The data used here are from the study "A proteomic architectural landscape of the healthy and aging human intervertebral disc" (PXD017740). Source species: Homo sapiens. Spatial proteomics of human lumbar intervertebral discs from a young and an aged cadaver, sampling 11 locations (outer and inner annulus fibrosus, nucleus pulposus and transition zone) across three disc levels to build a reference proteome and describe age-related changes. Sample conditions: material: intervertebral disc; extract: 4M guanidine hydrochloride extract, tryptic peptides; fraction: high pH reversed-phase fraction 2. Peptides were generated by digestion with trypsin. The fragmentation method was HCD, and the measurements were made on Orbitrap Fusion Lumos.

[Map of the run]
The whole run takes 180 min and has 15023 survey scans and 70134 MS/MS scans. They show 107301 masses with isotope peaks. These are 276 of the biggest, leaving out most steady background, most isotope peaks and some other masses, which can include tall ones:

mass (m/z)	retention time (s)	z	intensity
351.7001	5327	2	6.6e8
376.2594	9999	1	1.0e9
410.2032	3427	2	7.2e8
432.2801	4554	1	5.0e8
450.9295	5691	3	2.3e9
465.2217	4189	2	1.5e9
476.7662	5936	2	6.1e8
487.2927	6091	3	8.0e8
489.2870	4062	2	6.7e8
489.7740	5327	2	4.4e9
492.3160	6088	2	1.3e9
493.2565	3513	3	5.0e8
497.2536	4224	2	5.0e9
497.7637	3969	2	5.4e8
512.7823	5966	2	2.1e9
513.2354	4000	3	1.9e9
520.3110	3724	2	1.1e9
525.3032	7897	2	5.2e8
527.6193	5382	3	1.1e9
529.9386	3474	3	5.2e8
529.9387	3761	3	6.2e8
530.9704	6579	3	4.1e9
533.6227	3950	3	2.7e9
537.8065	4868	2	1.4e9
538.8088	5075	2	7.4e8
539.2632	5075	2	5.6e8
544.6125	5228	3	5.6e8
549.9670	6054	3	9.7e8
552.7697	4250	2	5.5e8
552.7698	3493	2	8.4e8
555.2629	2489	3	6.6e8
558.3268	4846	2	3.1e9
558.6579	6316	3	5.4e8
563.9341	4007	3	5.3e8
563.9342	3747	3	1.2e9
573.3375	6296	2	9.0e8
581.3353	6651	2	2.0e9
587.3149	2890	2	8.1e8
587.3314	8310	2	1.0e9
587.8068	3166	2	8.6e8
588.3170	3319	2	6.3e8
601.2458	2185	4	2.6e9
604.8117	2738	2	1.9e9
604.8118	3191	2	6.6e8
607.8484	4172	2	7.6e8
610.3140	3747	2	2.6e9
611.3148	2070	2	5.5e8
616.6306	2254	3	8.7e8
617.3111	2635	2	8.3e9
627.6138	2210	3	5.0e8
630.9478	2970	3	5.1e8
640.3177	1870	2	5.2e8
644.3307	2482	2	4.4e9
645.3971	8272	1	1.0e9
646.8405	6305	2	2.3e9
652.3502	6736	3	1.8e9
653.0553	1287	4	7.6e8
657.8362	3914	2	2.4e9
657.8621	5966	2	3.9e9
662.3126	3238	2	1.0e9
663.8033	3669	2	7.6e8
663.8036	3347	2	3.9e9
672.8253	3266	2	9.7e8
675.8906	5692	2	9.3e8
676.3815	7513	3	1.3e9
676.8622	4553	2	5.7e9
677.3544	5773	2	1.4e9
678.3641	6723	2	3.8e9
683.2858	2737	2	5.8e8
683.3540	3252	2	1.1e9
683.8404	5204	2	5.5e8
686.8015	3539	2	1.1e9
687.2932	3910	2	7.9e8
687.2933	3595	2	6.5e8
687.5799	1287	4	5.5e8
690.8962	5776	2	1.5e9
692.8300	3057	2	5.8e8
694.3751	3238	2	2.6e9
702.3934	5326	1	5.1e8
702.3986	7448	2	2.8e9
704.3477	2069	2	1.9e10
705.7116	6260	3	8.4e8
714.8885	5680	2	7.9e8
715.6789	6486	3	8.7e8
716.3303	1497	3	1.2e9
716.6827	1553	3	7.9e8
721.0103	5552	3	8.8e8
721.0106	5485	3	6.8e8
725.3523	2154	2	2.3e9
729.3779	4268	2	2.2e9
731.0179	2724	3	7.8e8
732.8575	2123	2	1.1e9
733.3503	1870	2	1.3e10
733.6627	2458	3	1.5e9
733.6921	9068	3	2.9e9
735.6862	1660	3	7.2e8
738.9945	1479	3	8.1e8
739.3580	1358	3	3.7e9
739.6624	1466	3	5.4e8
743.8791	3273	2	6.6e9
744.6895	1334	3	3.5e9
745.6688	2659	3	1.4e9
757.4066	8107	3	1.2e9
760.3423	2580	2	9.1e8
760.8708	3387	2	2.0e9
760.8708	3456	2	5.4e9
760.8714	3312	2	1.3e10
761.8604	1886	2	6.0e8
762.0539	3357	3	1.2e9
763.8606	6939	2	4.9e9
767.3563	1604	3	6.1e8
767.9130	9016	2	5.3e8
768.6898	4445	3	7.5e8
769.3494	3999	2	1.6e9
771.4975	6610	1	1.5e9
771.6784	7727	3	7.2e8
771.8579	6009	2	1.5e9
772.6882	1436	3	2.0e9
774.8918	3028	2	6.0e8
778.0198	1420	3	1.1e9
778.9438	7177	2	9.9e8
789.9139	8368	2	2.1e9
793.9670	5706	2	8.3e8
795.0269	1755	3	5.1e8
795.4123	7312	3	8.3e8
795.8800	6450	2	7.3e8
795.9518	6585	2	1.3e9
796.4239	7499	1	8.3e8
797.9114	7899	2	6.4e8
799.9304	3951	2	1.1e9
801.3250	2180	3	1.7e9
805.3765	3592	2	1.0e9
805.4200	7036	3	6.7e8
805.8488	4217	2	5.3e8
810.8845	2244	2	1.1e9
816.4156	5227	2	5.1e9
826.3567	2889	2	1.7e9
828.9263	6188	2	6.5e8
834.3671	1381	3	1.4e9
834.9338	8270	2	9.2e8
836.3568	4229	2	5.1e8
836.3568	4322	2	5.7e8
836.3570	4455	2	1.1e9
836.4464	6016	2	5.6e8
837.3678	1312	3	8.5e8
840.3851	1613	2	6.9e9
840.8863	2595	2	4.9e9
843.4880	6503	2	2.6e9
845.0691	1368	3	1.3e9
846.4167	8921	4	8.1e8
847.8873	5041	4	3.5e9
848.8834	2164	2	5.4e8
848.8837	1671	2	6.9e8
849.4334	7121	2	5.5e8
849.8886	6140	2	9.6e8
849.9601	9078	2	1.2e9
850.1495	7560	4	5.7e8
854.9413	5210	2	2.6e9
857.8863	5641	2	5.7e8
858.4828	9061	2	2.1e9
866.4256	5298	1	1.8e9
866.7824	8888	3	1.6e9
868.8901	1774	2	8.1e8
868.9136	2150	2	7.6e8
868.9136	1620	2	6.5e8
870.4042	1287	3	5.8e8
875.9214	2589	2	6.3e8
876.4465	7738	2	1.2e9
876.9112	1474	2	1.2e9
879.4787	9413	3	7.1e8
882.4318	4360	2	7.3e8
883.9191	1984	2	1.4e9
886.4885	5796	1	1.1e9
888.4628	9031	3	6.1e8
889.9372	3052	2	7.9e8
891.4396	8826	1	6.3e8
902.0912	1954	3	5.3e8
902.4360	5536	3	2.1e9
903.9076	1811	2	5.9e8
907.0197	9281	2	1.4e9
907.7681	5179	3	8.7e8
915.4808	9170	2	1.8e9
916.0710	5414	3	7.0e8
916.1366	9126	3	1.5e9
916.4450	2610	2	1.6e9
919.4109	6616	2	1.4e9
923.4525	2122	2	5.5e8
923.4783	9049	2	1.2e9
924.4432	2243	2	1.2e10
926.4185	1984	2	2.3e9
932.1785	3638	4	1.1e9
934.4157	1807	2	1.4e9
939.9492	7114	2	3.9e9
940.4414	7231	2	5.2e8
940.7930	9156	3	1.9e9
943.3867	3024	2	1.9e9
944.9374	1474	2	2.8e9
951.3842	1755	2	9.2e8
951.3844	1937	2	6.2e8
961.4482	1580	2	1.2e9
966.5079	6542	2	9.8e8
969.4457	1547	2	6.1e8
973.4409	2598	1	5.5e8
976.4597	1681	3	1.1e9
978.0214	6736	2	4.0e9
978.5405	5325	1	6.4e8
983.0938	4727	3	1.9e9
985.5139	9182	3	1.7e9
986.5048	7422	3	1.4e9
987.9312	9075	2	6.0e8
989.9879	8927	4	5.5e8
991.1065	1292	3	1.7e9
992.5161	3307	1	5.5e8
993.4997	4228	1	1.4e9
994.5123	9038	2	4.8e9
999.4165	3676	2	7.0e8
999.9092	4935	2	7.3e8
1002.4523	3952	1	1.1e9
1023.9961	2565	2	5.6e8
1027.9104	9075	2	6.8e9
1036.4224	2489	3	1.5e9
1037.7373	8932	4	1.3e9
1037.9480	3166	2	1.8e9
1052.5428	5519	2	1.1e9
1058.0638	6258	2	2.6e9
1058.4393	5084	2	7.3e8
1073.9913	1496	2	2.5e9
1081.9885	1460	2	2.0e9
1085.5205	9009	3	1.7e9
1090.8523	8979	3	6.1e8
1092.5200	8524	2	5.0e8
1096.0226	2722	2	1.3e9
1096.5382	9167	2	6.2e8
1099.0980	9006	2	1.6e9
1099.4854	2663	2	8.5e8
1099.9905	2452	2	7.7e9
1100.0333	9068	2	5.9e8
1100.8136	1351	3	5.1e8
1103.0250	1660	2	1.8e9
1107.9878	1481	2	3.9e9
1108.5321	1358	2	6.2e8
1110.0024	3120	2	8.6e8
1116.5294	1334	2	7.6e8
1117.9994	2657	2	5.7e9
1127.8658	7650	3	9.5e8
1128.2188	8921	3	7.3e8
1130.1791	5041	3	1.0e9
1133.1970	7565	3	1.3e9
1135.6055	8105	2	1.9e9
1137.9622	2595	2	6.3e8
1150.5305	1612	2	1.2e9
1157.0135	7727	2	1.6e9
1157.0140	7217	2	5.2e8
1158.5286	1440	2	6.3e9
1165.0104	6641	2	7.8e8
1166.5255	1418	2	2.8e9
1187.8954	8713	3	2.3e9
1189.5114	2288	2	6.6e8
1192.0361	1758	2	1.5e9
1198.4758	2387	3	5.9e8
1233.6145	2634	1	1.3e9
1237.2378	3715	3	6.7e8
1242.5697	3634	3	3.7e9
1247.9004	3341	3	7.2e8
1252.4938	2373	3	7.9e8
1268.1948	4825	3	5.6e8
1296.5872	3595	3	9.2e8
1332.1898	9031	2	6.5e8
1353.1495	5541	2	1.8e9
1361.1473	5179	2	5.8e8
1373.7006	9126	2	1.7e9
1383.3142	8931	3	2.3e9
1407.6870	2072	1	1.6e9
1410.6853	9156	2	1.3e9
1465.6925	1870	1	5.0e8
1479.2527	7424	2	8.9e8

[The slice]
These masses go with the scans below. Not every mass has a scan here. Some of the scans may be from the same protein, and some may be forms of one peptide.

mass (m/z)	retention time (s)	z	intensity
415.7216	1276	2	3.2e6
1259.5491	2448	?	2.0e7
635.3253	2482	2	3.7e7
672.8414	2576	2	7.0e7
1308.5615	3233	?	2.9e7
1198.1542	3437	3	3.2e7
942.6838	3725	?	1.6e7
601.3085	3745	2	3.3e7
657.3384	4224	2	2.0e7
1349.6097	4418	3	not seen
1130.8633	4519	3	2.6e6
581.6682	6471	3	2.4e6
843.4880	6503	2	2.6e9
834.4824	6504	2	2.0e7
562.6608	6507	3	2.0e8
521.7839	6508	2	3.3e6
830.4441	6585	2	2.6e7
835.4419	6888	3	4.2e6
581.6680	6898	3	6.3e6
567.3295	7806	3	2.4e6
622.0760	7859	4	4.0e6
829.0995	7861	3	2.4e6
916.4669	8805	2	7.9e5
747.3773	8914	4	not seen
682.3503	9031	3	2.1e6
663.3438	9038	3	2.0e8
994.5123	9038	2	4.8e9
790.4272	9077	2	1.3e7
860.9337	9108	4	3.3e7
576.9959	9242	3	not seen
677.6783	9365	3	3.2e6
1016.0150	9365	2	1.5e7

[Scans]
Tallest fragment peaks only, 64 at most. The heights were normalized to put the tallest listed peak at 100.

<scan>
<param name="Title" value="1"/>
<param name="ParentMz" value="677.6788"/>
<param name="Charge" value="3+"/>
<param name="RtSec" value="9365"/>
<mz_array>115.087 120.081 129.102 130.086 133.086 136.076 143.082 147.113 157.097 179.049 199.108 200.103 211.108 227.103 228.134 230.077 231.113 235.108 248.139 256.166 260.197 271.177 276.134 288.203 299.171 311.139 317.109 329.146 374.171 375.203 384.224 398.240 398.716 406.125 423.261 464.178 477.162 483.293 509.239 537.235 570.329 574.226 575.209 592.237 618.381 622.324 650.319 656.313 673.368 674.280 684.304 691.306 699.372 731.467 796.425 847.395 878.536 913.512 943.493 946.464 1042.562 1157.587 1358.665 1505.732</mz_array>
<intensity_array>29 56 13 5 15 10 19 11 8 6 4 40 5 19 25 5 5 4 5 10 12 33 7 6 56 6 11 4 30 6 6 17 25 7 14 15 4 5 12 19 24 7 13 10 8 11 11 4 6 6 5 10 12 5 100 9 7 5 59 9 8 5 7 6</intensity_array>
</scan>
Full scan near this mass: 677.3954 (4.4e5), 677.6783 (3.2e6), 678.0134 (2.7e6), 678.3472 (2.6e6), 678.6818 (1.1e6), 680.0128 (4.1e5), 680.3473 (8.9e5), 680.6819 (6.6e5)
First choice: [Carbamyl]-VGVVQFSNDVFPEFYLK, 0.85
From: Collagen alpha-3(VI) chain (COL6A3, P12111)
Matched peaks: 115.09 a1; 120.08 imm F; 129.10 y1-18; 130.09 y1-17; 136.08 imm Y; 143.08 b1; 147.11 y1; 157.10 internal-GV; 199.11 internal-PE-28; 200.10 b2; 227.10 internal-PE; 228.13 internal-VQ; 230.08 internal-ND; 235.11 internal-FS; 248.14 internal-QF-28; 256.17 internal-GVV; 260.20 y2; 271.18 a3; 276.13 internal-QF; 299.17 b3; 311.14 internal-FY; 317.11 internal-SND; 329.15 internal-NDV; 374.17 internal-FPE; 375.20 internal-VQF; 384.22 internal-GVVQ; 398.24 b4; 398.72 y6(2+); 423.26 y3; 464.18 internal-FSND; 537.24 internal-PEFY; 570.33 y4; 650.32 internal-PEFYL; 673.37 b6; 699.37 y5; 796.43 y6; 943.49 y7; 1042.56 y8; 1157.59 y9; 1358.67 y11; 1505.73 y12

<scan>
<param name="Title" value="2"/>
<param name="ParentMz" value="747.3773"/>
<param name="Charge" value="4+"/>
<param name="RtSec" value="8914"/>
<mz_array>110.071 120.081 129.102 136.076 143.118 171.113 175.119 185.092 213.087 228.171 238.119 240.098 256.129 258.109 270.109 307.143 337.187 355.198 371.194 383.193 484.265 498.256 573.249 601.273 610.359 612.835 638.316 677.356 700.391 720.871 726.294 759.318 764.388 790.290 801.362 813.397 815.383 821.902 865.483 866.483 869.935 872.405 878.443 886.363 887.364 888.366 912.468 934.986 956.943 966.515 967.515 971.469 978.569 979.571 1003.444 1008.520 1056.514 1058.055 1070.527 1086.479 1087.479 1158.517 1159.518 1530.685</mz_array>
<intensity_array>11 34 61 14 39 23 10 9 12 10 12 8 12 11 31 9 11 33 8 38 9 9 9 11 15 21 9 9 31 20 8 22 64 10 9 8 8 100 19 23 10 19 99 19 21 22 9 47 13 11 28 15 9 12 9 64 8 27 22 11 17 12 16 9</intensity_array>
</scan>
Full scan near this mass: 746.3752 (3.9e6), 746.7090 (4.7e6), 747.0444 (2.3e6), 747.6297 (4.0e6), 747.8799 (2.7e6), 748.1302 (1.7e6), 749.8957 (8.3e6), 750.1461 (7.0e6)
First choice: AVESDAADIVFLIDSSEGVRPDGFAHIR, 0.99
From: Collagen alpha-3(VI) chain (COL6A3, P12111)
Matched peaks: 110.07 imm H; 120.08 imm F; 143.12 a2; 171.11 b2; 175.12 y1; 185.09 internal-PD-28; 213.09 internal-PD; 258.11 internal-DAA; 270.11 internal-PDG; 371.19 internal-AADI; 573.25 b6; 612.84 y11(2+); 677.36 y12(2+); 700.39 y6; 720.87 y13(2+); 759.32 b8; 764.39 y14(2+); 821.90 y15(2+); 869.94 y16-17(2+); 872.41 b9; 878.44 y16(2+); 912.47 y8; 934.99 y17(2+); 971.47 b10; 1008.52 y18(2+); 1058.06 y19(2+)

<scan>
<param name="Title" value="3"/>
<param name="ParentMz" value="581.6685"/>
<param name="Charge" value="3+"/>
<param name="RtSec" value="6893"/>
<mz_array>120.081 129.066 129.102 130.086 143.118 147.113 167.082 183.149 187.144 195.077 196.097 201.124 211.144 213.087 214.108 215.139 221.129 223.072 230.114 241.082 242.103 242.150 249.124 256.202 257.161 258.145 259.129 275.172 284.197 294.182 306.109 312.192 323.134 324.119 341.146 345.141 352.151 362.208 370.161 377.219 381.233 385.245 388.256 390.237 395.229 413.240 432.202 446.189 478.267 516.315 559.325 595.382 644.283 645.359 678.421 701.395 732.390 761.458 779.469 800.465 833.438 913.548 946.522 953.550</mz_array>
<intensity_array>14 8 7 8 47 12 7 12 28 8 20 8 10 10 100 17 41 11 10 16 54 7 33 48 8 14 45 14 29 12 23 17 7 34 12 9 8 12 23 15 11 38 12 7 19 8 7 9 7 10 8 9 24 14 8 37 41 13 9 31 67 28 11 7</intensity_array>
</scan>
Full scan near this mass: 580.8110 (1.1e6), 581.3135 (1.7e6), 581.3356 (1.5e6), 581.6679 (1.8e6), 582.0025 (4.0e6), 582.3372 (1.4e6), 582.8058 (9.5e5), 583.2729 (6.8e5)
First choice: [Carbamidomethyl]-LLTPITTLTSEQIQK, 0.70
From: Collagen alpha-3(VI) chain (COL6A3, P12111), if the peptide is right
Matched peaks: 129.10 y1-18; 130.09 y1-17; 143.12 a1; 147.11 y1; 256.20 a2; 257.16 y2-18; 258.15 y2-17; 275.17 y2; 284.20 b2; 294.18 internal-LTP-18; 312.19 internal-LTP; 345.14 internal-SEQ; 385.25 b3; 388.26 y3; 413.24 internal-TPIT; 446.19 internal-TSEQ; 516.32 y4; 595.38 b5; 645.36 y5; 678.42 b6-18; 732.39 y6; 779.47 b7-18; 833.44 y7; 946.52 y8

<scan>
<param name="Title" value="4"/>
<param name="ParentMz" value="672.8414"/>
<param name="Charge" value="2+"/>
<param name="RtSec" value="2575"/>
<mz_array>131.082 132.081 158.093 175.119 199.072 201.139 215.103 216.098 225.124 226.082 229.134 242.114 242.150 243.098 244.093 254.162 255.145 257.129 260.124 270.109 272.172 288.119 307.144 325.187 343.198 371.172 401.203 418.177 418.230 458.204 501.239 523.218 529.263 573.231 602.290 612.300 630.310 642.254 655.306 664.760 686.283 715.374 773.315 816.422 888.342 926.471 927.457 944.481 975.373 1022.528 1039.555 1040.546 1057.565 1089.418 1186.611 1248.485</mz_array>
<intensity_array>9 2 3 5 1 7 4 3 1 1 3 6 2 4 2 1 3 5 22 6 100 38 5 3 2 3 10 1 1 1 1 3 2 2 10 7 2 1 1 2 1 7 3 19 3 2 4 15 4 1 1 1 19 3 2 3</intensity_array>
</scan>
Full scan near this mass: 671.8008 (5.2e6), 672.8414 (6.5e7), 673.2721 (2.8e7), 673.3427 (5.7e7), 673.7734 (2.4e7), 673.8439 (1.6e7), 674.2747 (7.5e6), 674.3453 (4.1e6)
First choice: [Carbamidomethyl]-TELQTITNDPR, 0.80
From: Collagen alpha-3(VI) chain (COL6A3, P12111), if the peptide is right
Matched peaks: 131.08 a1; 158.09 y1-17; 175.12 y1; 216.10 internal-TN; 242.15 internal-LQ; 254.16 y2-18; 255.15 y2-17; 260.12 a2; 270.11 b2-18; 272.17 y2; 288.12 b2; 325.19 internal-LQT-18; 343.20 internal-LQT; 401.20 b3; 501.24 y4; 529.26 b4; 602.29 y5; 612.30 b5-18; 630.31 b5; 715.37 y6; 816.42 y7; 926.47 y8-18; 927.46 y8-17; 944.48 y8; 1039.56 y9-18; 1040.55 y9-17; 1057.57 y9; 1186.61 y10

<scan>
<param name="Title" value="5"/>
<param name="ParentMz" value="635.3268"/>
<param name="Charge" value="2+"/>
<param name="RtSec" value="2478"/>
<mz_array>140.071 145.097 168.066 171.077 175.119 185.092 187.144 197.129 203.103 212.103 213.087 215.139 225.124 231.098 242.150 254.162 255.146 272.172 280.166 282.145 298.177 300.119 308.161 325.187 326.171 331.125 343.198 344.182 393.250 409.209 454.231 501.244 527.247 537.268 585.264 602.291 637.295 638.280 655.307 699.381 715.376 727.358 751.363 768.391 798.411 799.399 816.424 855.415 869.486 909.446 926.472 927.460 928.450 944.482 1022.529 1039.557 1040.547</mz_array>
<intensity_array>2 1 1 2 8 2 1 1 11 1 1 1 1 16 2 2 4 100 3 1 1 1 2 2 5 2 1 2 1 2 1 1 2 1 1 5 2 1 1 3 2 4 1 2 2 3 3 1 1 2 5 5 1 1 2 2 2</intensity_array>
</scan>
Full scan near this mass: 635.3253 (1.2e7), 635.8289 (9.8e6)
First choice: unassigned

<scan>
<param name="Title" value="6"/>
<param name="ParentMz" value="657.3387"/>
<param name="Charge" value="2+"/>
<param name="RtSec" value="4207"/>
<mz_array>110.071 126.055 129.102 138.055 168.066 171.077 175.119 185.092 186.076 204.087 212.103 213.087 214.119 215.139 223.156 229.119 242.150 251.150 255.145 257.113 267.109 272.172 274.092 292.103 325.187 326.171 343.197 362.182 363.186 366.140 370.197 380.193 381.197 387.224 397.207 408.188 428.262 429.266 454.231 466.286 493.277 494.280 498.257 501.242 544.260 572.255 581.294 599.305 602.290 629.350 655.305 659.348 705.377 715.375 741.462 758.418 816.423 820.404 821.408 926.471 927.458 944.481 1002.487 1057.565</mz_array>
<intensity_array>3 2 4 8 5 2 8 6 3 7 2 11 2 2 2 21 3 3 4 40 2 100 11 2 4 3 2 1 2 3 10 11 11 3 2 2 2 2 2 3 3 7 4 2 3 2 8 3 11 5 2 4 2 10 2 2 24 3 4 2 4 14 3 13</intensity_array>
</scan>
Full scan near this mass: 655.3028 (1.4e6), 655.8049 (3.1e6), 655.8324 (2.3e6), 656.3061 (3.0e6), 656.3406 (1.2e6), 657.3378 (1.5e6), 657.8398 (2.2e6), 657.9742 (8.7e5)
First choice: [Delta:H(2)C(2)]-TELQTITNDPR, 0.85
From: Collagen alpha-3(VI) chain (COL6A3, P12111)
Matched peaks: 175.12 y1; 185.09 internal-DP-28; 213.09 internal-DP; 215.14 internal-TI; 229.12 a2; 242.15 internal-LQ; 255.15 y2-17; 257.11 b2; 272.17 y2; 325.19 internal-LQT-18; 343.20 internal-LQT; 370.20 b3; 498.26 b4; 501.24 y4; 581.29 b5-18; 599.31 b5; 602.29 y5; 715.38 y6; 816.42 y7; 926.47 y8-18; 927.46 y8-17; 944.48 y8; 1057.57 y9

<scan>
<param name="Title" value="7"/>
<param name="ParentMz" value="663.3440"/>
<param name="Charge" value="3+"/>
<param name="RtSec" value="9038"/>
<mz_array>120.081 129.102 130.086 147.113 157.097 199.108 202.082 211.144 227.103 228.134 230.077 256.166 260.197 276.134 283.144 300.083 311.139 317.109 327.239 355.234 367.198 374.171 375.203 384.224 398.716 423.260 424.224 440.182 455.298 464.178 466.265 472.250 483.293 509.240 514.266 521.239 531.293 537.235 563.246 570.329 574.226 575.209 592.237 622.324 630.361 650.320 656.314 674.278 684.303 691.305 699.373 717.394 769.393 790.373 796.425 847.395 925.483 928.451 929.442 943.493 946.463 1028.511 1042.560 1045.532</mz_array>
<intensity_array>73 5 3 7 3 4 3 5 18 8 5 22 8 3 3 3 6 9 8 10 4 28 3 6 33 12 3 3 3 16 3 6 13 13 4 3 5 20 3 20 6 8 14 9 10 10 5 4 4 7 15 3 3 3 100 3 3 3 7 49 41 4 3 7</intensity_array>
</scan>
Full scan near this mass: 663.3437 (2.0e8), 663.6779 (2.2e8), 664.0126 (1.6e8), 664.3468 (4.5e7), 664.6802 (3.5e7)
Relative to scan 1, this peptide measures about 43.00 Da lighter. Shared peaks include scan 1's y2, y3, y4, y5, y6, y6(2+), y7 and y8. Shifted by that mass: scan 1's b2 to 157.10, b3 to 256.17, b4 to 355.23, b6 to 630.36.
First choice: VGVVQFSNDVFPEFYLK, 0.99
From: Collagen alpha-3(VI) chain (COL6A3, P12111)
Matched peaks: 120.08 imm F; 129.10 a2; 130.09 y1-17; 147.11 y1; 157.10 b2; 199.11 internal-PE-28; 202.08 internal-SN; 227.10 internal-PE; 228.13 internal-VQ; 230.08 internal-ND; 256.17 b3; 260.20 y2; 276.13 internal-QF; 283.14 internal-FY-28; 311.14 internal-FY; 317.11 internal-SND; 327.24 a4; 355.23 b4; 374.17 internal-FPE; 375.20 internal-VQF; 384.22 internal-GVVQ; 398.72 y6(2+); 423.26 y3; 424.22 internal-FYL; 440.18 internal-EFY; 455.30 a5; 464.18 internal-FSND; 466.27 b5-17; 472.25 y7(2+); 483.29 b5; 521.24 internal-FPEF; 537.24 internal-PEFY; 570.33 y4; 630.36 b6; 650.32 internal-PEFYL; 699.37 y5; 717.39 b7; 796.43 y6; 925.48 y7-18; 928.45 b9-18; 929.44 b9-17; 943.49 y7; 946.46 b9; 1028.51 b10-17; 1042.56 y8; 1045.53 b10

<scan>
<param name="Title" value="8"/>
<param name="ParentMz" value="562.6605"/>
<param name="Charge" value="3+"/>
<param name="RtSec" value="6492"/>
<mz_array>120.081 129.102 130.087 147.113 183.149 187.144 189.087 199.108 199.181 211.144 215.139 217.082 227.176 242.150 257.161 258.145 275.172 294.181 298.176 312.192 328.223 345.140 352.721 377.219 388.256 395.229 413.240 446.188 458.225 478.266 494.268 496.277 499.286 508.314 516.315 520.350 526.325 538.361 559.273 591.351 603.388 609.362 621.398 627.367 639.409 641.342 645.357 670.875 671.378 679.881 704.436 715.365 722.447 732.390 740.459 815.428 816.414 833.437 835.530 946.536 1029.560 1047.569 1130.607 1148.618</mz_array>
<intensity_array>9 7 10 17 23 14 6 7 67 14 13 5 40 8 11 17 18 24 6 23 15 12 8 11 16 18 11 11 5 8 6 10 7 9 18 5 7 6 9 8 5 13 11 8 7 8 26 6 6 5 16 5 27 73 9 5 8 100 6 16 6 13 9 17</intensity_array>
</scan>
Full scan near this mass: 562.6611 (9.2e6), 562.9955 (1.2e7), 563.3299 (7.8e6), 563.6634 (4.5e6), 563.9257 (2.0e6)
First choice: LLTPITTLTSEQIQK, 0.99
From: Collagen alpha-3(VI) chain (COL6A3, P12111)
Matched peaks: 129.10 y1-18; 130.09 y1-17; 147.11 y1; 183.15 internal-PI-28; 187.14 internal-LT-28; 189.09 internal-TS; 199.11 internal-TP; 199.18 a2; 211.14 internal-PI; 215.14 internal-LT; 217.08 internal-SE; 227.18 b2; 242.15 internal-QI; 257.16 y2-18; 258.15 y2-17; 275.17 y2; 294.18 internal-LTP-18; 312.19 internal-LTP; 328.22 b3; 345.14 internal-SEQ; 388.26 y3; 413.24 internal-TPIT; 446.19 internal-TSEQ; 458.23 internal-SEQI; 499.29 y4-17; 516.32 y4; 520.35 b5-18; 526.33 internal-PITTL; 538.36 b5; 621.40 b6-18; 627.37 internal-PITTLT; 639.41 b6; 645.36 y5; 670.88 y12-18(2+); 671.38 y12-18(2+) iso1; 679.88 y12(2+); 715.37 y6-17; 722.45 b7-18; 732.39 y6; 740.46 b7; 815.43 y7-18; 816.41 y7-17; 833.44 y7; 835.53 b8-18; 1029.56 y9-18; 1047.57 y9; 1130.61 y10-18; 1148.62 y10

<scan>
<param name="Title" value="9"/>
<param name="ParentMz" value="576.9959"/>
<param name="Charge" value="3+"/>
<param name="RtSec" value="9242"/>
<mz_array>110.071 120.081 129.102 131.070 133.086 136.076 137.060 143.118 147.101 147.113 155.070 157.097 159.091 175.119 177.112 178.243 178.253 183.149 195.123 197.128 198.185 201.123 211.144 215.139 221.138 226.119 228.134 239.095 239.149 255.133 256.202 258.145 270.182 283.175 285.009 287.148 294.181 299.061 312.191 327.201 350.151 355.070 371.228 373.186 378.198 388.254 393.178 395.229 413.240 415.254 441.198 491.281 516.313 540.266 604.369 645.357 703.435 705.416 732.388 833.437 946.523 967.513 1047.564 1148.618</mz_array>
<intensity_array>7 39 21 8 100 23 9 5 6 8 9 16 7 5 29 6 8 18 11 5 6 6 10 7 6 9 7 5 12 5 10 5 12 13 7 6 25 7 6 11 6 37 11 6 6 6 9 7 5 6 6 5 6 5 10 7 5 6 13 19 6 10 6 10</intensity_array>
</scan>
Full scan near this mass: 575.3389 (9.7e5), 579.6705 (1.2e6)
Compared with scan 8, this peptide measures about 43.01 Da heavier. Recurring here: that scan's y1, y3, y4, y5, y6, y7, y9 and y10. Shifted by that mass: scan 8's b2 to 270.18, b3 to 371.23.
First choice: [Carbamyl]-LLTPITTLTSEQIQK, 0.90
From: Collagen alpha-3(VI) chain (COL6A3, P12111)
Matched peaks: 129.10 a1; 147.11 y1; 157.10 b1; 258.15 y2-17; 270.18 b2; 371.23 b3; 388.25 y3; 516.31 y4; 645.36 y5; 732.39 y6; 833.44 y7; 946.52 y8; 1047.56 y9; 1148.62 y10

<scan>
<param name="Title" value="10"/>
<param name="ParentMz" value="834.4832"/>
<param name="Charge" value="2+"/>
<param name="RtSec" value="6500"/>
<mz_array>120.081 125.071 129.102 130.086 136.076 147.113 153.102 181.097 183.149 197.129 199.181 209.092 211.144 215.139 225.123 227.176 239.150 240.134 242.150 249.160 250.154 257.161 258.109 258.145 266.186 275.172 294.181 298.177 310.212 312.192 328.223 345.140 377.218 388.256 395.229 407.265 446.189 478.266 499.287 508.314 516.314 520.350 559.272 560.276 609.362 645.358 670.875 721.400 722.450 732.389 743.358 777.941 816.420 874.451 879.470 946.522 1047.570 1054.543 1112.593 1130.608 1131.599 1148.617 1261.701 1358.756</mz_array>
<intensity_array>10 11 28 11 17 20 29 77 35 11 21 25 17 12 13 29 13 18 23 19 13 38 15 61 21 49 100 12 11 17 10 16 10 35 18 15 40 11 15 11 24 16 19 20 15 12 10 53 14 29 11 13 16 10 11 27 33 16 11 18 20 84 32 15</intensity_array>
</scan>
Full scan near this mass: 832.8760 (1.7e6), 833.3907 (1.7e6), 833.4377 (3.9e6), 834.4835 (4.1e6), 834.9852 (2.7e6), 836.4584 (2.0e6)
Compared with scan 8, this peptide measures about 18.01 Da lighter. Shared peaks include that scan's y1, y2, y3, y4, y5, y6, y9 and y10. Moved by the same mass: scan 8's b3 to 310.21, b5 to 520.35, b7 to 722.45.
First choice: LLT[Dehydrated]PITTLTSEQIQK, 0.50; else LLTPIT[Dehydrated]TLTSEQIQK, 0.15
Too few site-determining ions to place the modification firmly.
From: Collagen alpha-3(VI) chain (COL6A3, P12111), if the peptide is right
Matched peaks (first sequence): 129.10 y1-18; 130.09 y1-17; 147.11 y1; 153.10 internal-T[Dehydrated]P-28; 181.10 internal-T[Dehydrated]P; 183.15 internal-PI-28; 197.13 internal-LT[Dehydrated]; 199.18 a2; 211.14 internal-PI; 215.14 internal-IT; 227.18 b2; 242.15 internal-QI; 257.16 y2-18; 258.11 internal-EQ; 258.15 y2-17; 275.17 y2; 294.18 internal-LT[Dehydrated]P; 310.21 b3; 312.19 internal-PIT; 345.14 internal-SEQ; 388.26 y3; 395.23 internal-T[Dehydrated]PIT; 407.27 b4; 446.19 internal-TSEQ; 499.29 y4-17; 516.31 y4; 520.35 b5; 645.36 y5; 670.88 y12-18(2+); 721.40 y13(2+); 722.45 b7; 732.39 y6; 777.94 y14(2+); 946.52 y8; 1047.57 y9; 1130.61 y10-18; 1131.60 y10-17; 1148.62 y10; 1261.70 y11; 1358.76 y12

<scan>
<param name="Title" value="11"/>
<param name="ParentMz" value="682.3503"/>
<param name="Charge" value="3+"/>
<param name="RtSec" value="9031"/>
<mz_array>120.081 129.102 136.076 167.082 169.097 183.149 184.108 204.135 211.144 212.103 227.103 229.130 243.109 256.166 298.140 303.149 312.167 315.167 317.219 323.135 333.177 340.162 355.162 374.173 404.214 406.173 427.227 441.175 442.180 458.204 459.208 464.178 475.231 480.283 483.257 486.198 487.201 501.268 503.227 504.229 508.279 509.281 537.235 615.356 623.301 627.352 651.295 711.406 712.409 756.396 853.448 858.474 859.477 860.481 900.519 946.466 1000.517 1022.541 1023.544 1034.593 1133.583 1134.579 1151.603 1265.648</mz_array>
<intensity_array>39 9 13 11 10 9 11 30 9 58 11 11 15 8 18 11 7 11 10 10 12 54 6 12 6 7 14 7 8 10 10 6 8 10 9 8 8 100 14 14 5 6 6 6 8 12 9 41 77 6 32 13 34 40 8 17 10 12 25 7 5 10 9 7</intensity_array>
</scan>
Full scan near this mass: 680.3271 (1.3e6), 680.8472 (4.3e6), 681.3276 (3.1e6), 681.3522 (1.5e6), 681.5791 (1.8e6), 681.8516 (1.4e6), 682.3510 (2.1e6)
First choice: unidentified

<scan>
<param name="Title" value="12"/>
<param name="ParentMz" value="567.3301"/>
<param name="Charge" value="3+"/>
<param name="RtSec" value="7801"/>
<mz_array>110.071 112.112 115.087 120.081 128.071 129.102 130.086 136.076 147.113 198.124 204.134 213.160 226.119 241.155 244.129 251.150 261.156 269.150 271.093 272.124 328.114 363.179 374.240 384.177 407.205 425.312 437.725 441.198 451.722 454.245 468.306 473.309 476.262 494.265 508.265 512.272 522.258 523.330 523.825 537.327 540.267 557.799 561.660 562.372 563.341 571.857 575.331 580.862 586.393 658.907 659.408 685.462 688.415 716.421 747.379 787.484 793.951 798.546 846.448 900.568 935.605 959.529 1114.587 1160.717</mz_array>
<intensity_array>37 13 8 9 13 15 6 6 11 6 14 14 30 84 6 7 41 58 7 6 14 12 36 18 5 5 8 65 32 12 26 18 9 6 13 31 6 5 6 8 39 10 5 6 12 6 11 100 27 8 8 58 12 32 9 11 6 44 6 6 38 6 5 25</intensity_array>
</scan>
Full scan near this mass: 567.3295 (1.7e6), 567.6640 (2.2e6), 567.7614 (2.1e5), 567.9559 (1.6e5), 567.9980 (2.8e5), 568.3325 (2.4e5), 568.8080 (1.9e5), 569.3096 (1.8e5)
First choice: [Delta:H(2)C(2)]-IEDGVPQHLVLVLGGK, 0.55
From: Collagen alpha-3(VI) chain (COL6A3, P12111), if the peptide is right
Matched peaks: 110.07 imm H; 112.11 a1; 129.10 y1-18; 130.09 y1-17; 147.11 y1; 198.12 internal-PQ-28; 204.13 y2; 213.16 internal-LV; 226.12 internal-PQ; 241.16 a2; 244.13 y3-17; 251.15 internal-HL; 261.16 y3; 269.15 b2; 272.12 internal-DGV; 363.18 internal-PQH; 374.24 y4; 384.18 b3; 425.31 internal-LVLV; 441.20 b4; 451.72 b8(2+); 468.31 y9(2+); 473.31 y5; 476.26 internal-PQHL; 508.27 b9(2+); 512.27 a5; 522.26 b5-18; 523.83 y10-17(2+); 540.27 b5; 557.80 b10(2+); 561.66 precursor-17(3+); 575.33 internal-PQHLV; 580.86 y11(2+); 586.39 y6; 658.91 y13(2+); 659.41 y13(2+) iso1; 685.46 y7; 688.42 internal-PQHLVL; 716.42 y14(2+); 798.55 y8; 935.61 y9; 1114.59 b10; 1160.72 y11

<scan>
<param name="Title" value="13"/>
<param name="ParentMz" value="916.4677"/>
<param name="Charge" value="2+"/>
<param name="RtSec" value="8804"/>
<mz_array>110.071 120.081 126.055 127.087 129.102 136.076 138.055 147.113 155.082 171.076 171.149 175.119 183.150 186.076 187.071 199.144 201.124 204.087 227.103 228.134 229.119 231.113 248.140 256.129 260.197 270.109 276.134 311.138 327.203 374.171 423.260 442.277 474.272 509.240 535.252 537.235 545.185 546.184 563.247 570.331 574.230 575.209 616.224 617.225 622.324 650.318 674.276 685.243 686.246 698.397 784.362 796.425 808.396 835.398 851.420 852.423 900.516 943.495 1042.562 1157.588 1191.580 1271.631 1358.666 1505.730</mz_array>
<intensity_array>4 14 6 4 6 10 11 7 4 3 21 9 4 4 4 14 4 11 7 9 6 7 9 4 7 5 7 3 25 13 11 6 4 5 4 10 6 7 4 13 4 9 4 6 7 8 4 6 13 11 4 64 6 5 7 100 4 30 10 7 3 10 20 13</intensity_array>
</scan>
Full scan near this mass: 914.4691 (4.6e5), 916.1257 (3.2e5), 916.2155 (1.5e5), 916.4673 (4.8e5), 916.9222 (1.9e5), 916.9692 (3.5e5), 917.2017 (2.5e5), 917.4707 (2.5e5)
Against scan 7, the neutral mass is about 156.09 Da lighter. Shared peaks include that scan's y1, y2, y3, y4, y6, y7 and y8. Moved by the same mass: scan 7's b4 to 199.14 (b2 here), b5 to 327.20 (b3 here), b6 to 474.27 (b4 here).
First choice: VVQFSNDVFPEFYLK, 0.99
From: Collagen alpha-3(VI) chain (COL6A3, P12111)
Matched peaks: 120.08 imm F; 129.10 y1-18; 136.08 imm Y; 147.11 y1; 171.15 a2; 199.14 b2; 227.10 internal-PE; 228.13 internal-VQ; 248.14 internal-QF-28; 260.20 y2; 276.13 internal-QF; 311.14 internal-FY; 327.20 b3; 374.17 internal-FPE; 423.26 y3; 474.27 b4; 537.24 internal-PEFY; 570.33 y4; 650.32 internal-PEFYL; 796.43 y6; 808.40 y13-18(2+); 943.50 y7; 1042.56 y8; 1157.59 y9; 1271.63 y10; 1358.67 y11; 1505.73 y12

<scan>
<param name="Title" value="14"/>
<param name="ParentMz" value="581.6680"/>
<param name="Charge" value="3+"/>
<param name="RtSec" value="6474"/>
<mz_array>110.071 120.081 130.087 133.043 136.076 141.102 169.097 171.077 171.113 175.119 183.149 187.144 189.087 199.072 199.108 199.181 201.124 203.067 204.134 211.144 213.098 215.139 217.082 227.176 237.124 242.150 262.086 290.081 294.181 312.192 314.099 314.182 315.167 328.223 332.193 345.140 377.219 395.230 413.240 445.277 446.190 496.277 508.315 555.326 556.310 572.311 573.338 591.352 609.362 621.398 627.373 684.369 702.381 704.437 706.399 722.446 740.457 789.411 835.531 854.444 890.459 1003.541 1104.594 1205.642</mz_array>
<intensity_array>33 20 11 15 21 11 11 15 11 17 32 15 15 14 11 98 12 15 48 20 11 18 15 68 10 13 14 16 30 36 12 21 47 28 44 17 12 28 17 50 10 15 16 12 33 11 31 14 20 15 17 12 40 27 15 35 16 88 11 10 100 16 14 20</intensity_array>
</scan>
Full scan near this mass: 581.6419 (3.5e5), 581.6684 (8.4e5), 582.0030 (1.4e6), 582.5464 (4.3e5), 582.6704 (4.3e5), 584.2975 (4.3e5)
First choice: no peptide assigned

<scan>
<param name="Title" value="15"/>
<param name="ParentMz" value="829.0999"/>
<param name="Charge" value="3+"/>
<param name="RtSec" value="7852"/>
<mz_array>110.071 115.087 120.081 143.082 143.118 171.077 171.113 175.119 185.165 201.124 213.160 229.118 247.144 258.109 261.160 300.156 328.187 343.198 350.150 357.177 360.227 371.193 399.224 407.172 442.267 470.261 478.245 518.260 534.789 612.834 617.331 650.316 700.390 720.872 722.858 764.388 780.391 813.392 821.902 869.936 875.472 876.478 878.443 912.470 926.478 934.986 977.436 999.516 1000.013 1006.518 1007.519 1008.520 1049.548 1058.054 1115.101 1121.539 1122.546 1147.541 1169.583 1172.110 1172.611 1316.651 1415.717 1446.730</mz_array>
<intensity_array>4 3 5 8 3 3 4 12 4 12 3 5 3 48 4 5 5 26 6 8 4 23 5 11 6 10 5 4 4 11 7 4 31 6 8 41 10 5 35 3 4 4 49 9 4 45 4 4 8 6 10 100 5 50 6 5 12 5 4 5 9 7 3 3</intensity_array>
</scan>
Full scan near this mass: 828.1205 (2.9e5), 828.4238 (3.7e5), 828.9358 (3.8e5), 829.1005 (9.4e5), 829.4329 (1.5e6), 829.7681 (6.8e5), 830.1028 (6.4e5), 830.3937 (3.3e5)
Against scan 2, the neutral mass is about 501.20 Da lighter. Recurring here: that scan's y11(2+), y13(2+), y14(2+), y15(2+), y16(2+), y17(2+), y18(2+) and y19(2+). Shifted by that mass: scan 2's b8 to 258.11 (b3 here), b9 to 371.19 (b4 here), b10 to 470.26 (b5 here).
First choice: AADIVFLIDSSEGVRPDGFAHIR, 0.99
From: Collagen alpha-3(VI) chain (COL6A3, P12111)
Matched peaks: 110.07 imm H; 115.09 a2; 120.08 imm F; 143.08 b2; 175.12 y1; 185.17 internal-IV-28; 201.12 internal-DI-28; 213.16 internal-IV; 229.12 internal-DI; 247.14 internal-VF; 258.11 b3; 261.16 internal-FL; 300.16 internal-ADI; 328.19 internal-DIV; 343.20 a4; 360.23 internal-IVF; 371.19 b4; 399.22 internal-ADIV; 442.27 a5; 470.26 b5; 534.79 y9(2+); 612.83 y11(2+); 617.33 b6; 700.39 y6; 720.87 y13(2+); 764.39 y14(2+); 813.39 y15-17(2+); 821.90 y15(2+); 869.94 y16-17(2+); 878.44 y16(2+); 912.47 y8; 926.48 y17-17(2+); 934.99 y17(2+); 999.52 y18-18(2+); 1000.01 y18-17(2+); 1008.52 y18(2+); 1049.55 y19-17(2+); 1058.05 y19(2+); 1172.11 y21(2+); 1172.61 y21(2+) iso1

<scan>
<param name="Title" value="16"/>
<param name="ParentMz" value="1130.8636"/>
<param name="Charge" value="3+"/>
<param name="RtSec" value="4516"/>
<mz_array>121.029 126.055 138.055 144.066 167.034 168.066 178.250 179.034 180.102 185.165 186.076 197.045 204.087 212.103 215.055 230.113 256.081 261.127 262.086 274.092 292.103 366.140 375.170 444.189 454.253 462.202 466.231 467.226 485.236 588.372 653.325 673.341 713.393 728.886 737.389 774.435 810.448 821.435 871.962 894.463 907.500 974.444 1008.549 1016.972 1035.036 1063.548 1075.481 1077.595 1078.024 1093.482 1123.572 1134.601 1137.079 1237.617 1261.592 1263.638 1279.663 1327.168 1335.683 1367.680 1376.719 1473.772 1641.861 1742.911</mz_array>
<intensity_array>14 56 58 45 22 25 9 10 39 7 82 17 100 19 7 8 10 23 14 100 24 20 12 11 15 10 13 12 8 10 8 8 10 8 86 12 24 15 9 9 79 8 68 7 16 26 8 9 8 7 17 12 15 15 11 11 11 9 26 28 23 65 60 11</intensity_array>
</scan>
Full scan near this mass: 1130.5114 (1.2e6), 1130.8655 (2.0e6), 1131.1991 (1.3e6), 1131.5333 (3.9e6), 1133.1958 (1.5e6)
First choice: IM[Oxidation]NSFGPSAATPAPPGVDTPPPSRPEK, carrying O-linked sugar of composition HexNAc1Hex1NeuAc1 (+656.228 Da) at an undetermined site, 0.90
From: Collagen alpha-3(VI) chain (COL6A3, P12111)
Matched peaks: 138.06 ox HexNAc fragment; 144.07 ox HexNAc fragment; 168.07 ox HexNAc-2H2O; 186.08 ox HexNAc-H2O; 204.09 ox HexNAc; 212.10 internal-SAA-18; 230.11 internal-SAA; 261.13 b2; 262.09 internal-M[Oxidation]N; 274.09 ox NeuAc-H2O; 292.10 ox NeuAc; 366.14 ox HexHexNAc; 375.17 b3; 444.19 b4-18; 454.25 y8(2+); 462.20 b4; 466.23 internal-PPGVD; 713.39 y6; 737.39 y14(2+); 810.45 y7; 821.44 y16(2+); 871.96 y17(2+); 907.50 y8; 974.44 b10-18; 1008.55 y9; 1035.04 y21(2+); 1063.55 y22(2+); 1075.48 b11-18; 1123.57 y10; 1137.08 y23(2+); 1237.62 y25(2+); 1261.59 b13; 1279.66 y12; 1367.68 Y0(2+); 1376.72 y13; 1473.77 y14; 1641.86 y16; 1742.91 y17

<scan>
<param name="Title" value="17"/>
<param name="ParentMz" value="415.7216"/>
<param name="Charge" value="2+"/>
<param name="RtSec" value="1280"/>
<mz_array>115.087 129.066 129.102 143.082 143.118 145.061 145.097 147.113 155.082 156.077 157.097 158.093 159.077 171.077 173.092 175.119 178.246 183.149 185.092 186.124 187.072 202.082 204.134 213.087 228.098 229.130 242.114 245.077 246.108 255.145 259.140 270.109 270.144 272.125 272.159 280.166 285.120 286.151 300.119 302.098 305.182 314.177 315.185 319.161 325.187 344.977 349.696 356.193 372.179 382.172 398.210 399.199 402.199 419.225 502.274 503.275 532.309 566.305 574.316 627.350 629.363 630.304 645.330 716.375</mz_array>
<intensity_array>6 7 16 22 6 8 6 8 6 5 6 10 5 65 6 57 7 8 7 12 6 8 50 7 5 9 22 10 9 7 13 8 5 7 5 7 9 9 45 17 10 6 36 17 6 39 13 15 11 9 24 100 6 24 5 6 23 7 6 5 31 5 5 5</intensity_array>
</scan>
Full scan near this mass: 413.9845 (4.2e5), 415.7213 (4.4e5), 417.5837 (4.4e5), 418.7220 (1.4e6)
First choice: GGSPLNTGK, 0.99
From: Collagen alpha-3(VI) chain (COL6A3, P12111)
Matched peaks: 129.10 y1-18; 147.11 y1; 186.12 y2-18; 202.08 b3; 204.13 y2; 242.11 internal-GSP; 305.18 y3; 315.19 y6(2+); 325.19 internal-PLN; 349.70 y7-18(2+); 402.20 y4-17; 419.23 y4; 532.31 y5; 629.36 y6

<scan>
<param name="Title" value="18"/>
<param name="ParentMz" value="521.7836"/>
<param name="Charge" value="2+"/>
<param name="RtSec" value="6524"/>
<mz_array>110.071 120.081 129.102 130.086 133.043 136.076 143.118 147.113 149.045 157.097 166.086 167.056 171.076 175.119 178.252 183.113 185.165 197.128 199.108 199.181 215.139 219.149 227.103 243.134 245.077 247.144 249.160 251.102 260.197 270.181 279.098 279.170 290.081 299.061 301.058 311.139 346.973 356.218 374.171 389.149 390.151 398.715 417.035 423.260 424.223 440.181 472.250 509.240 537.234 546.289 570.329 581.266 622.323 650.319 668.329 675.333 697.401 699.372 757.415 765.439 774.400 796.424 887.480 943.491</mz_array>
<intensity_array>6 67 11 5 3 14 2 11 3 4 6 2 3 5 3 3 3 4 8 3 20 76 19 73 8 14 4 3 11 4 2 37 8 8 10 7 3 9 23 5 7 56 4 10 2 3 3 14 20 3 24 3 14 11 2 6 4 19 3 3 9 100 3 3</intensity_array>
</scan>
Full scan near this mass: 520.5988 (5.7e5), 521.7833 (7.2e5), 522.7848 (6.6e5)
Against scan 13, this peptide measures about 789.37 Da lighter. Shared peaks include scan 13's y1, y2, y3, y4, y6 and y7.
First choice: VFPEFYLK, 0.99
From: Collagen alpha-3(VI) chain (COL6A3, P12111)
Matched peaks: 120.08 imm F; 129.10 y1-18; 130.09 y1-17; 136.08 imm Y; 147.11 y1; 199.11 internal-PE-28; 219.15 a2; 227.10 internal-PE; 247.14 b2; 260.20 y2; 311.14 internal-FY; 374.17 internal-FPE; 398.72 y6(2+); 423.26 y3; 424.22 internal-FYL; 440.18 internal-EFY; 472.25 y7(2+); 537.23 internal-PEFY; 570.33 y4; 650.32 internal-PEFYL; 699.37 y5; 796.42 y6; 943.49 y7

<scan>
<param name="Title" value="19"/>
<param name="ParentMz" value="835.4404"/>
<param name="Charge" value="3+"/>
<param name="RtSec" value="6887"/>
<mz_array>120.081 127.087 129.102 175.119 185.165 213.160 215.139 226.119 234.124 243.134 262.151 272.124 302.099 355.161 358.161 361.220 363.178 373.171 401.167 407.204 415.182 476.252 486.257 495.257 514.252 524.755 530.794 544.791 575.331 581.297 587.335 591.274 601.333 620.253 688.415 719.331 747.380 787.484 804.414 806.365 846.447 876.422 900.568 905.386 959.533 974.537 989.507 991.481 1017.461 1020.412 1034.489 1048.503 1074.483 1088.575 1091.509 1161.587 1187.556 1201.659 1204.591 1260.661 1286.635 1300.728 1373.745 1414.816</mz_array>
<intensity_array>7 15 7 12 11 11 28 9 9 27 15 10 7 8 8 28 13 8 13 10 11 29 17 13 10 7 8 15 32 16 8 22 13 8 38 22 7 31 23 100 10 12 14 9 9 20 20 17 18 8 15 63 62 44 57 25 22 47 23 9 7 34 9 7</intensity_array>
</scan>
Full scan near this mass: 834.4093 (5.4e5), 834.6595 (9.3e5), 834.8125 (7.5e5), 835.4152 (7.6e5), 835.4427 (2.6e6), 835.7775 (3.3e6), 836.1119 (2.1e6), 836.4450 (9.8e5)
First choice: IEDGVPQHLVLVLGGK[Carbamyl]SQDDVSR, 0.90
From: Collagen alpha-3(VI) chain (COL6A3, P12111)
Matched peaks: 175.12 y1; 185.17 internal-LV-28; 213.16 internal-LV; 215.14 a2; 226.12 internal-PQ; 243.13 b2; 262.15 y2; 272.12 internal-DGV; 302.10 internal-EDG; 358.16 b3; 361.22 y3; 363.18 internal-PQH; 401.17 internal-EDGV; 415.18 b4; 476.25 y4; 486.26 b9-18(2+); 495.26 b9(2+); 514.25 b5; 544.79 b10(2+); 575.33 internal-PQHLV; 591.27 y5; 601.33 b11(2+); 688.42 internal-PQHLVL; 719.33 y6; 806.37 y7; 876.42 b8; 989.51 b9; 1017.46 y9-17; 1034.49 y9; 1074.48 y10-17; 1088.58 b10; 1091.51 y10; 1187.56 y11-17; 1201.66 b11; 1204.59 y11; 1286.64 y12-17; 1300.73 b12

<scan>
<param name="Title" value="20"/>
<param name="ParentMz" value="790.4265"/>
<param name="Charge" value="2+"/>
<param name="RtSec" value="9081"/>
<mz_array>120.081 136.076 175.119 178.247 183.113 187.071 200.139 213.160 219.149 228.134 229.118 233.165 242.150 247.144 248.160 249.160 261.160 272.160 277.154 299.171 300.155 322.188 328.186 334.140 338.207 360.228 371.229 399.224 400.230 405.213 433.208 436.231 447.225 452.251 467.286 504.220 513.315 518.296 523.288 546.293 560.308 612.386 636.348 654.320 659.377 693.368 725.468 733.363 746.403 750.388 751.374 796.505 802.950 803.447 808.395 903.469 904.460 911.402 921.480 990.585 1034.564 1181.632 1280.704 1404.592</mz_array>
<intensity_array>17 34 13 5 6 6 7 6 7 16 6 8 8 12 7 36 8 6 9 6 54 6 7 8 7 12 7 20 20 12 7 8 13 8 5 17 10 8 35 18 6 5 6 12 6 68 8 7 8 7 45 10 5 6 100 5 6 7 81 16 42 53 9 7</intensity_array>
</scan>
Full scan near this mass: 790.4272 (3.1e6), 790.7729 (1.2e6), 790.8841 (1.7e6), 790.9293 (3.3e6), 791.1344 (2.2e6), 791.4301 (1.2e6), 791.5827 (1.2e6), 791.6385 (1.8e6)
First choice: ADIVFLLDGSINFR, 0.99
From: Collagen alpha-3(VI) chain (COL6A3, P12111)
Matched peaks: 120.08 imm F; 175.12 y1; 187.07 b2; 200.14 internal-IN-28; 213.16 internal-IV; 219.15 internal-VF-28; 228.13 internal-IN; 229.12 internal-DI; 233.17 internal-FL-28; 247.14 internal-VF; 261.16 internal-FL; 272.16 a3; 300.16 b3; 322.19 y2; 328.19 internal-DIV; 360.23 internal-IVF; 371.23 a4; 399.22 b4; 436.23 y3; 518.30 a5; 546.29 b5; 636.35 y5; 659.38 b6; 693.37 y6; 746.40 y13-17(2+); 808.40 y7; 903.47 y8-18; 904.46 y8-17; 921.48 y8; 1034.56 y9; 1181.63 y10; 1280.70 y11

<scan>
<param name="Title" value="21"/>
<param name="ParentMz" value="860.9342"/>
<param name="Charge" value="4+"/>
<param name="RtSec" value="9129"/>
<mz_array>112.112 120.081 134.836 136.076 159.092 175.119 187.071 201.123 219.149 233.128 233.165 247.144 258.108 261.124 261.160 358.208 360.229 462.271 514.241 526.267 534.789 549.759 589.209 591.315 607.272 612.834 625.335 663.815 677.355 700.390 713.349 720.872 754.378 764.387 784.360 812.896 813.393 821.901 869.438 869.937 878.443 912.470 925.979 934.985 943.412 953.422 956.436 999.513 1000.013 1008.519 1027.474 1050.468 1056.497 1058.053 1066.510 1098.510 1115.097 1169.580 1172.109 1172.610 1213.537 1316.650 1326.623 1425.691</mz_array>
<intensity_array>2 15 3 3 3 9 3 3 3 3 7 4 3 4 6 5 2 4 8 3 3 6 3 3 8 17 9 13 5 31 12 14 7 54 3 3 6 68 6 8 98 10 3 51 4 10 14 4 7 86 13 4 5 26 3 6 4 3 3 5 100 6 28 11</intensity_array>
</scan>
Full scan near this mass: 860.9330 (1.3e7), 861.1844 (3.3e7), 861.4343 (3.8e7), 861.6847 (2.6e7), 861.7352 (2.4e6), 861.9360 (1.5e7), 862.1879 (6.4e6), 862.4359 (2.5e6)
First choice: PYPPAVESDAADIVFLIDSSEGVRPDGFAHIR, 0.45; else YPPPAVESDAADIVFLIDSSEGVRPDGFAHIR, 0.30
The order of two neighbouring residues is in doubt.
Matched peaks (first sequence): 120.08 imm F; 136.08 imm Y; 175.12 y1; 187.07 internal-DA; 219.15 internal-VF-28; 233.13 a2; 233.17 internal-FL-28; 247.14 internal-VF; 258.11 internal-DAA; 261.12 b2; 261.16 internal-FL; 360.23 internal-IVF; 526.27 b5; 534.79 y9(2+); 612.83 y11(2+); 625.34 b6; 677.36 y12(2+); 700.39 y6; 720.87 y13(2+); 754.38 b7; 764.39 y14(2+); 812.90 y15-18(2+); 813.39 y15-17(2+); 821.90 y15(2+); 869.44 y16-18(2+); 869.94 y16-17(2+); 878.44 y16(2+); 912.47 y8; 925.98 y17-18(2+); 934.99 y17(2+); 956.44 b9; 999.51 y18-18(2+); 1000.01 y18-17(2+); 1008.52 y18(2+); 1027.47 b10; 1058.05 y19(2+); 1098.51 b11; 1172.11 y21(2+); 1172.61 y21(2+) iso1; 1213.54 b12; 1326.62 b13; 1425.69 b14

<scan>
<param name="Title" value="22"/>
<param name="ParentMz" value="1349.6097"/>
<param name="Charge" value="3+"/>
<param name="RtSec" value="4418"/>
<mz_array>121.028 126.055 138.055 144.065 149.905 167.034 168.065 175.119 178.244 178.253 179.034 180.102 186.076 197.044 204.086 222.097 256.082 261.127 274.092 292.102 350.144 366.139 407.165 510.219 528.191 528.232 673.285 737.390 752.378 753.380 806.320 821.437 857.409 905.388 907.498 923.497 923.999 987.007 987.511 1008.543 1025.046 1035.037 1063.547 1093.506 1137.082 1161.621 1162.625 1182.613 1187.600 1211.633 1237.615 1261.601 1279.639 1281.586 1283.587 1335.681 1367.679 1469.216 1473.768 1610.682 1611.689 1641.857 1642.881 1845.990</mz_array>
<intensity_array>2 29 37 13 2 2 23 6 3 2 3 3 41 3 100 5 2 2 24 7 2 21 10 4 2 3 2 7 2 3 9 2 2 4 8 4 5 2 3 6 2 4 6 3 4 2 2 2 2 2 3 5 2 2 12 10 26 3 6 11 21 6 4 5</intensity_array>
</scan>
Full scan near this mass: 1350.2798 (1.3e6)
First choice: unassigned

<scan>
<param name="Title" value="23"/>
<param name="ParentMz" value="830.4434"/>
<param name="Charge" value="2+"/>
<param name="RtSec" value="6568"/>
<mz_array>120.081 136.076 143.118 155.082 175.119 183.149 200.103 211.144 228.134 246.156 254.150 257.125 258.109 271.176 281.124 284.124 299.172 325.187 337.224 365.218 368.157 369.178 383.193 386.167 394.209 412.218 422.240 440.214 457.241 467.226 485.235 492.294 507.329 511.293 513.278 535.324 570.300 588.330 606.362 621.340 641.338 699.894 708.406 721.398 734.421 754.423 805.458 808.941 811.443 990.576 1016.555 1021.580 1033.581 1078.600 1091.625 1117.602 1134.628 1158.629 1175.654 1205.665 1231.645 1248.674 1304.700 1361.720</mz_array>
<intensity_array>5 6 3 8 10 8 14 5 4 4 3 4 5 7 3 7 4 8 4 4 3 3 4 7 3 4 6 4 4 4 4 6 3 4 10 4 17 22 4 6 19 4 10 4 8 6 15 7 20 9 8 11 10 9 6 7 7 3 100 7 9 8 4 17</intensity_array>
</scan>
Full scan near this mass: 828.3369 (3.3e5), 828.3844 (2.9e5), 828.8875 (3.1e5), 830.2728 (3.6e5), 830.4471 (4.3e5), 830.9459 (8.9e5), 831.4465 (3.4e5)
Compared with scan 17, this peptide measures about 829.44 Da heavier. Shifted by that mass: that scan's y2 to 1033.58 (y9 here), y3 to 1134.63 (y10 here), y4 to 1248.67 (y11 here).
First choice: GGSPLNTGK[Carbamyl]ALEFVAR, 0.90
From: Collagen alpha-3(VI) chain (COL6A3, P12111)
Matched peaks: 120.08 imm F; 175.12 y1; 246.16 y2; 281.12 b4-18; 325.19 internal-PLN; 394.21 b5-18; 412.22 b5; 492.29 y4; 621.34 y5; 721.40 y13-17(2+); 734.42 y6; 805.46 y7; 1016.56 y9-17; 1033.58 y9; 1117.60 y10-17; 1134.63 y10; 1231.65 y11-17; 1248.67 y11

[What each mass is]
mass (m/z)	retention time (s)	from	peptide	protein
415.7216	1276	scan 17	GGSPLNTGK	COL6A3
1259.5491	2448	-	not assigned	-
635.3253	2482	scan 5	not assigned	-
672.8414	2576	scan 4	[Carbamidomethyl]-TELQTITNDPR (uncertain)	COL6A3, if the peptide is right
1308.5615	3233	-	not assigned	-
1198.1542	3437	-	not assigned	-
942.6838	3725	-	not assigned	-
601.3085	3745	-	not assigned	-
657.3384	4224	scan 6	[Delta:H(2)C(2)]-TELQTITNDPR	COL6A3
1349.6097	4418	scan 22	not assigned	-
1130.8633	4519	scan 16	IM[Oxidation]NSFGPSAATPAPPGVDTPPPSRPEK + O-linked sugar of composition HexNAc1Hex1NeuAc1 (+656.228 Da) (site open)	COL6A3
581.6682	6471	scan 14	not assigned	-
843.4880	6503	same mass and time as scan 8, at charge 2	LLTPITTLTSEQIQK	COL6A3
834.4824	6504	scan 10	LLT[Dehydrated]PITTLTSEQIQK (uncertain)	COL6A3, if the peptide is right
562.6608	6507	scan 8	LLTPITTLTSEQIQK	COL6A3
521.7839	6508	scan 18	VFPEFYLK	COL6A3
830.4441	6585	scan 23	GGSPLNTGK[Carbamyl]ALEFVAR	COL6A3
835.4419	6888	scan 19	IEDGVPQHLVLVLGGK[Carbamyl]SQDDVSR	COL6A3
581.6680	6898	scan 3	[Carbamidomethyl]-LLTPITTLTSEQIQK (uncertain)	COL6A3, if the peptide is right
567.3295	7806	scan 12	[Delta:H(2)C(2)]-IEDGVPQHLVLVLGGK (uncertain)	COL6A3, if the peptide is right
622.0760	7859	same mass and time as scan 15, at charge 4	AADIVFLIDSSEGVRPDGFAHIR	COL6A3
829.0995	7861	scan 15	AADIVFLIDSSEGVRPDGFAHIR	COL6A3
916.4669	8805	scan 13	VVQFSNDVFPEFYLK	COL6A3
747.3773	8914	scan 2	AVESDAADIVFLIDSSEGVRPDGFAHIR	COL6A3
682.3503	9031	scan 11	not assigned	-
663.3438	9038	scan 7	VGVVQFSNDVFPEFYLK	COL6A3
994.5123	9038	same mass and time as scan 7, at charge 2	VGVVQFSNDVFPEFYLK	COL6A3
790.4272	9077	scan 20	ADIVFLLDGSINFR	COL6A3
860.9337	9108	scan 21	PYPPAVESDAADIVFLIDSSEGVRPDGFAHIR (only a guess)	-
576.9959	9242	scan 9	[Carbamyl]-LLTPITTLTSEQIQK	COL6A3
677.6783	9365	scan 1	[Carbamyl]-VGVVQFSNDVFPEFYLK	COL6A3
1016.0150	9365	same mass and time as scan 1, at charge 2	[Carbamyl]-VGVVQFSNDVFPEFYLK	COL6A3

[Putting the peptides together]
- Scans 1, 2, 6, 7, 8, 9, 13, 15, 16, 17, 18, 19, 20 and 23: 12 peptides of Collagen alpha-3(VI) chain (COL6A3, P12111). These scans cover residues 1404-1418, 1429-1456, 1475-1491, 1510-1525, 1536-1558, 1581-1591, 1609-1635 and 1638-1651 of its 3177 residues. Scans 3, 4, 10 and 12 may belong here too.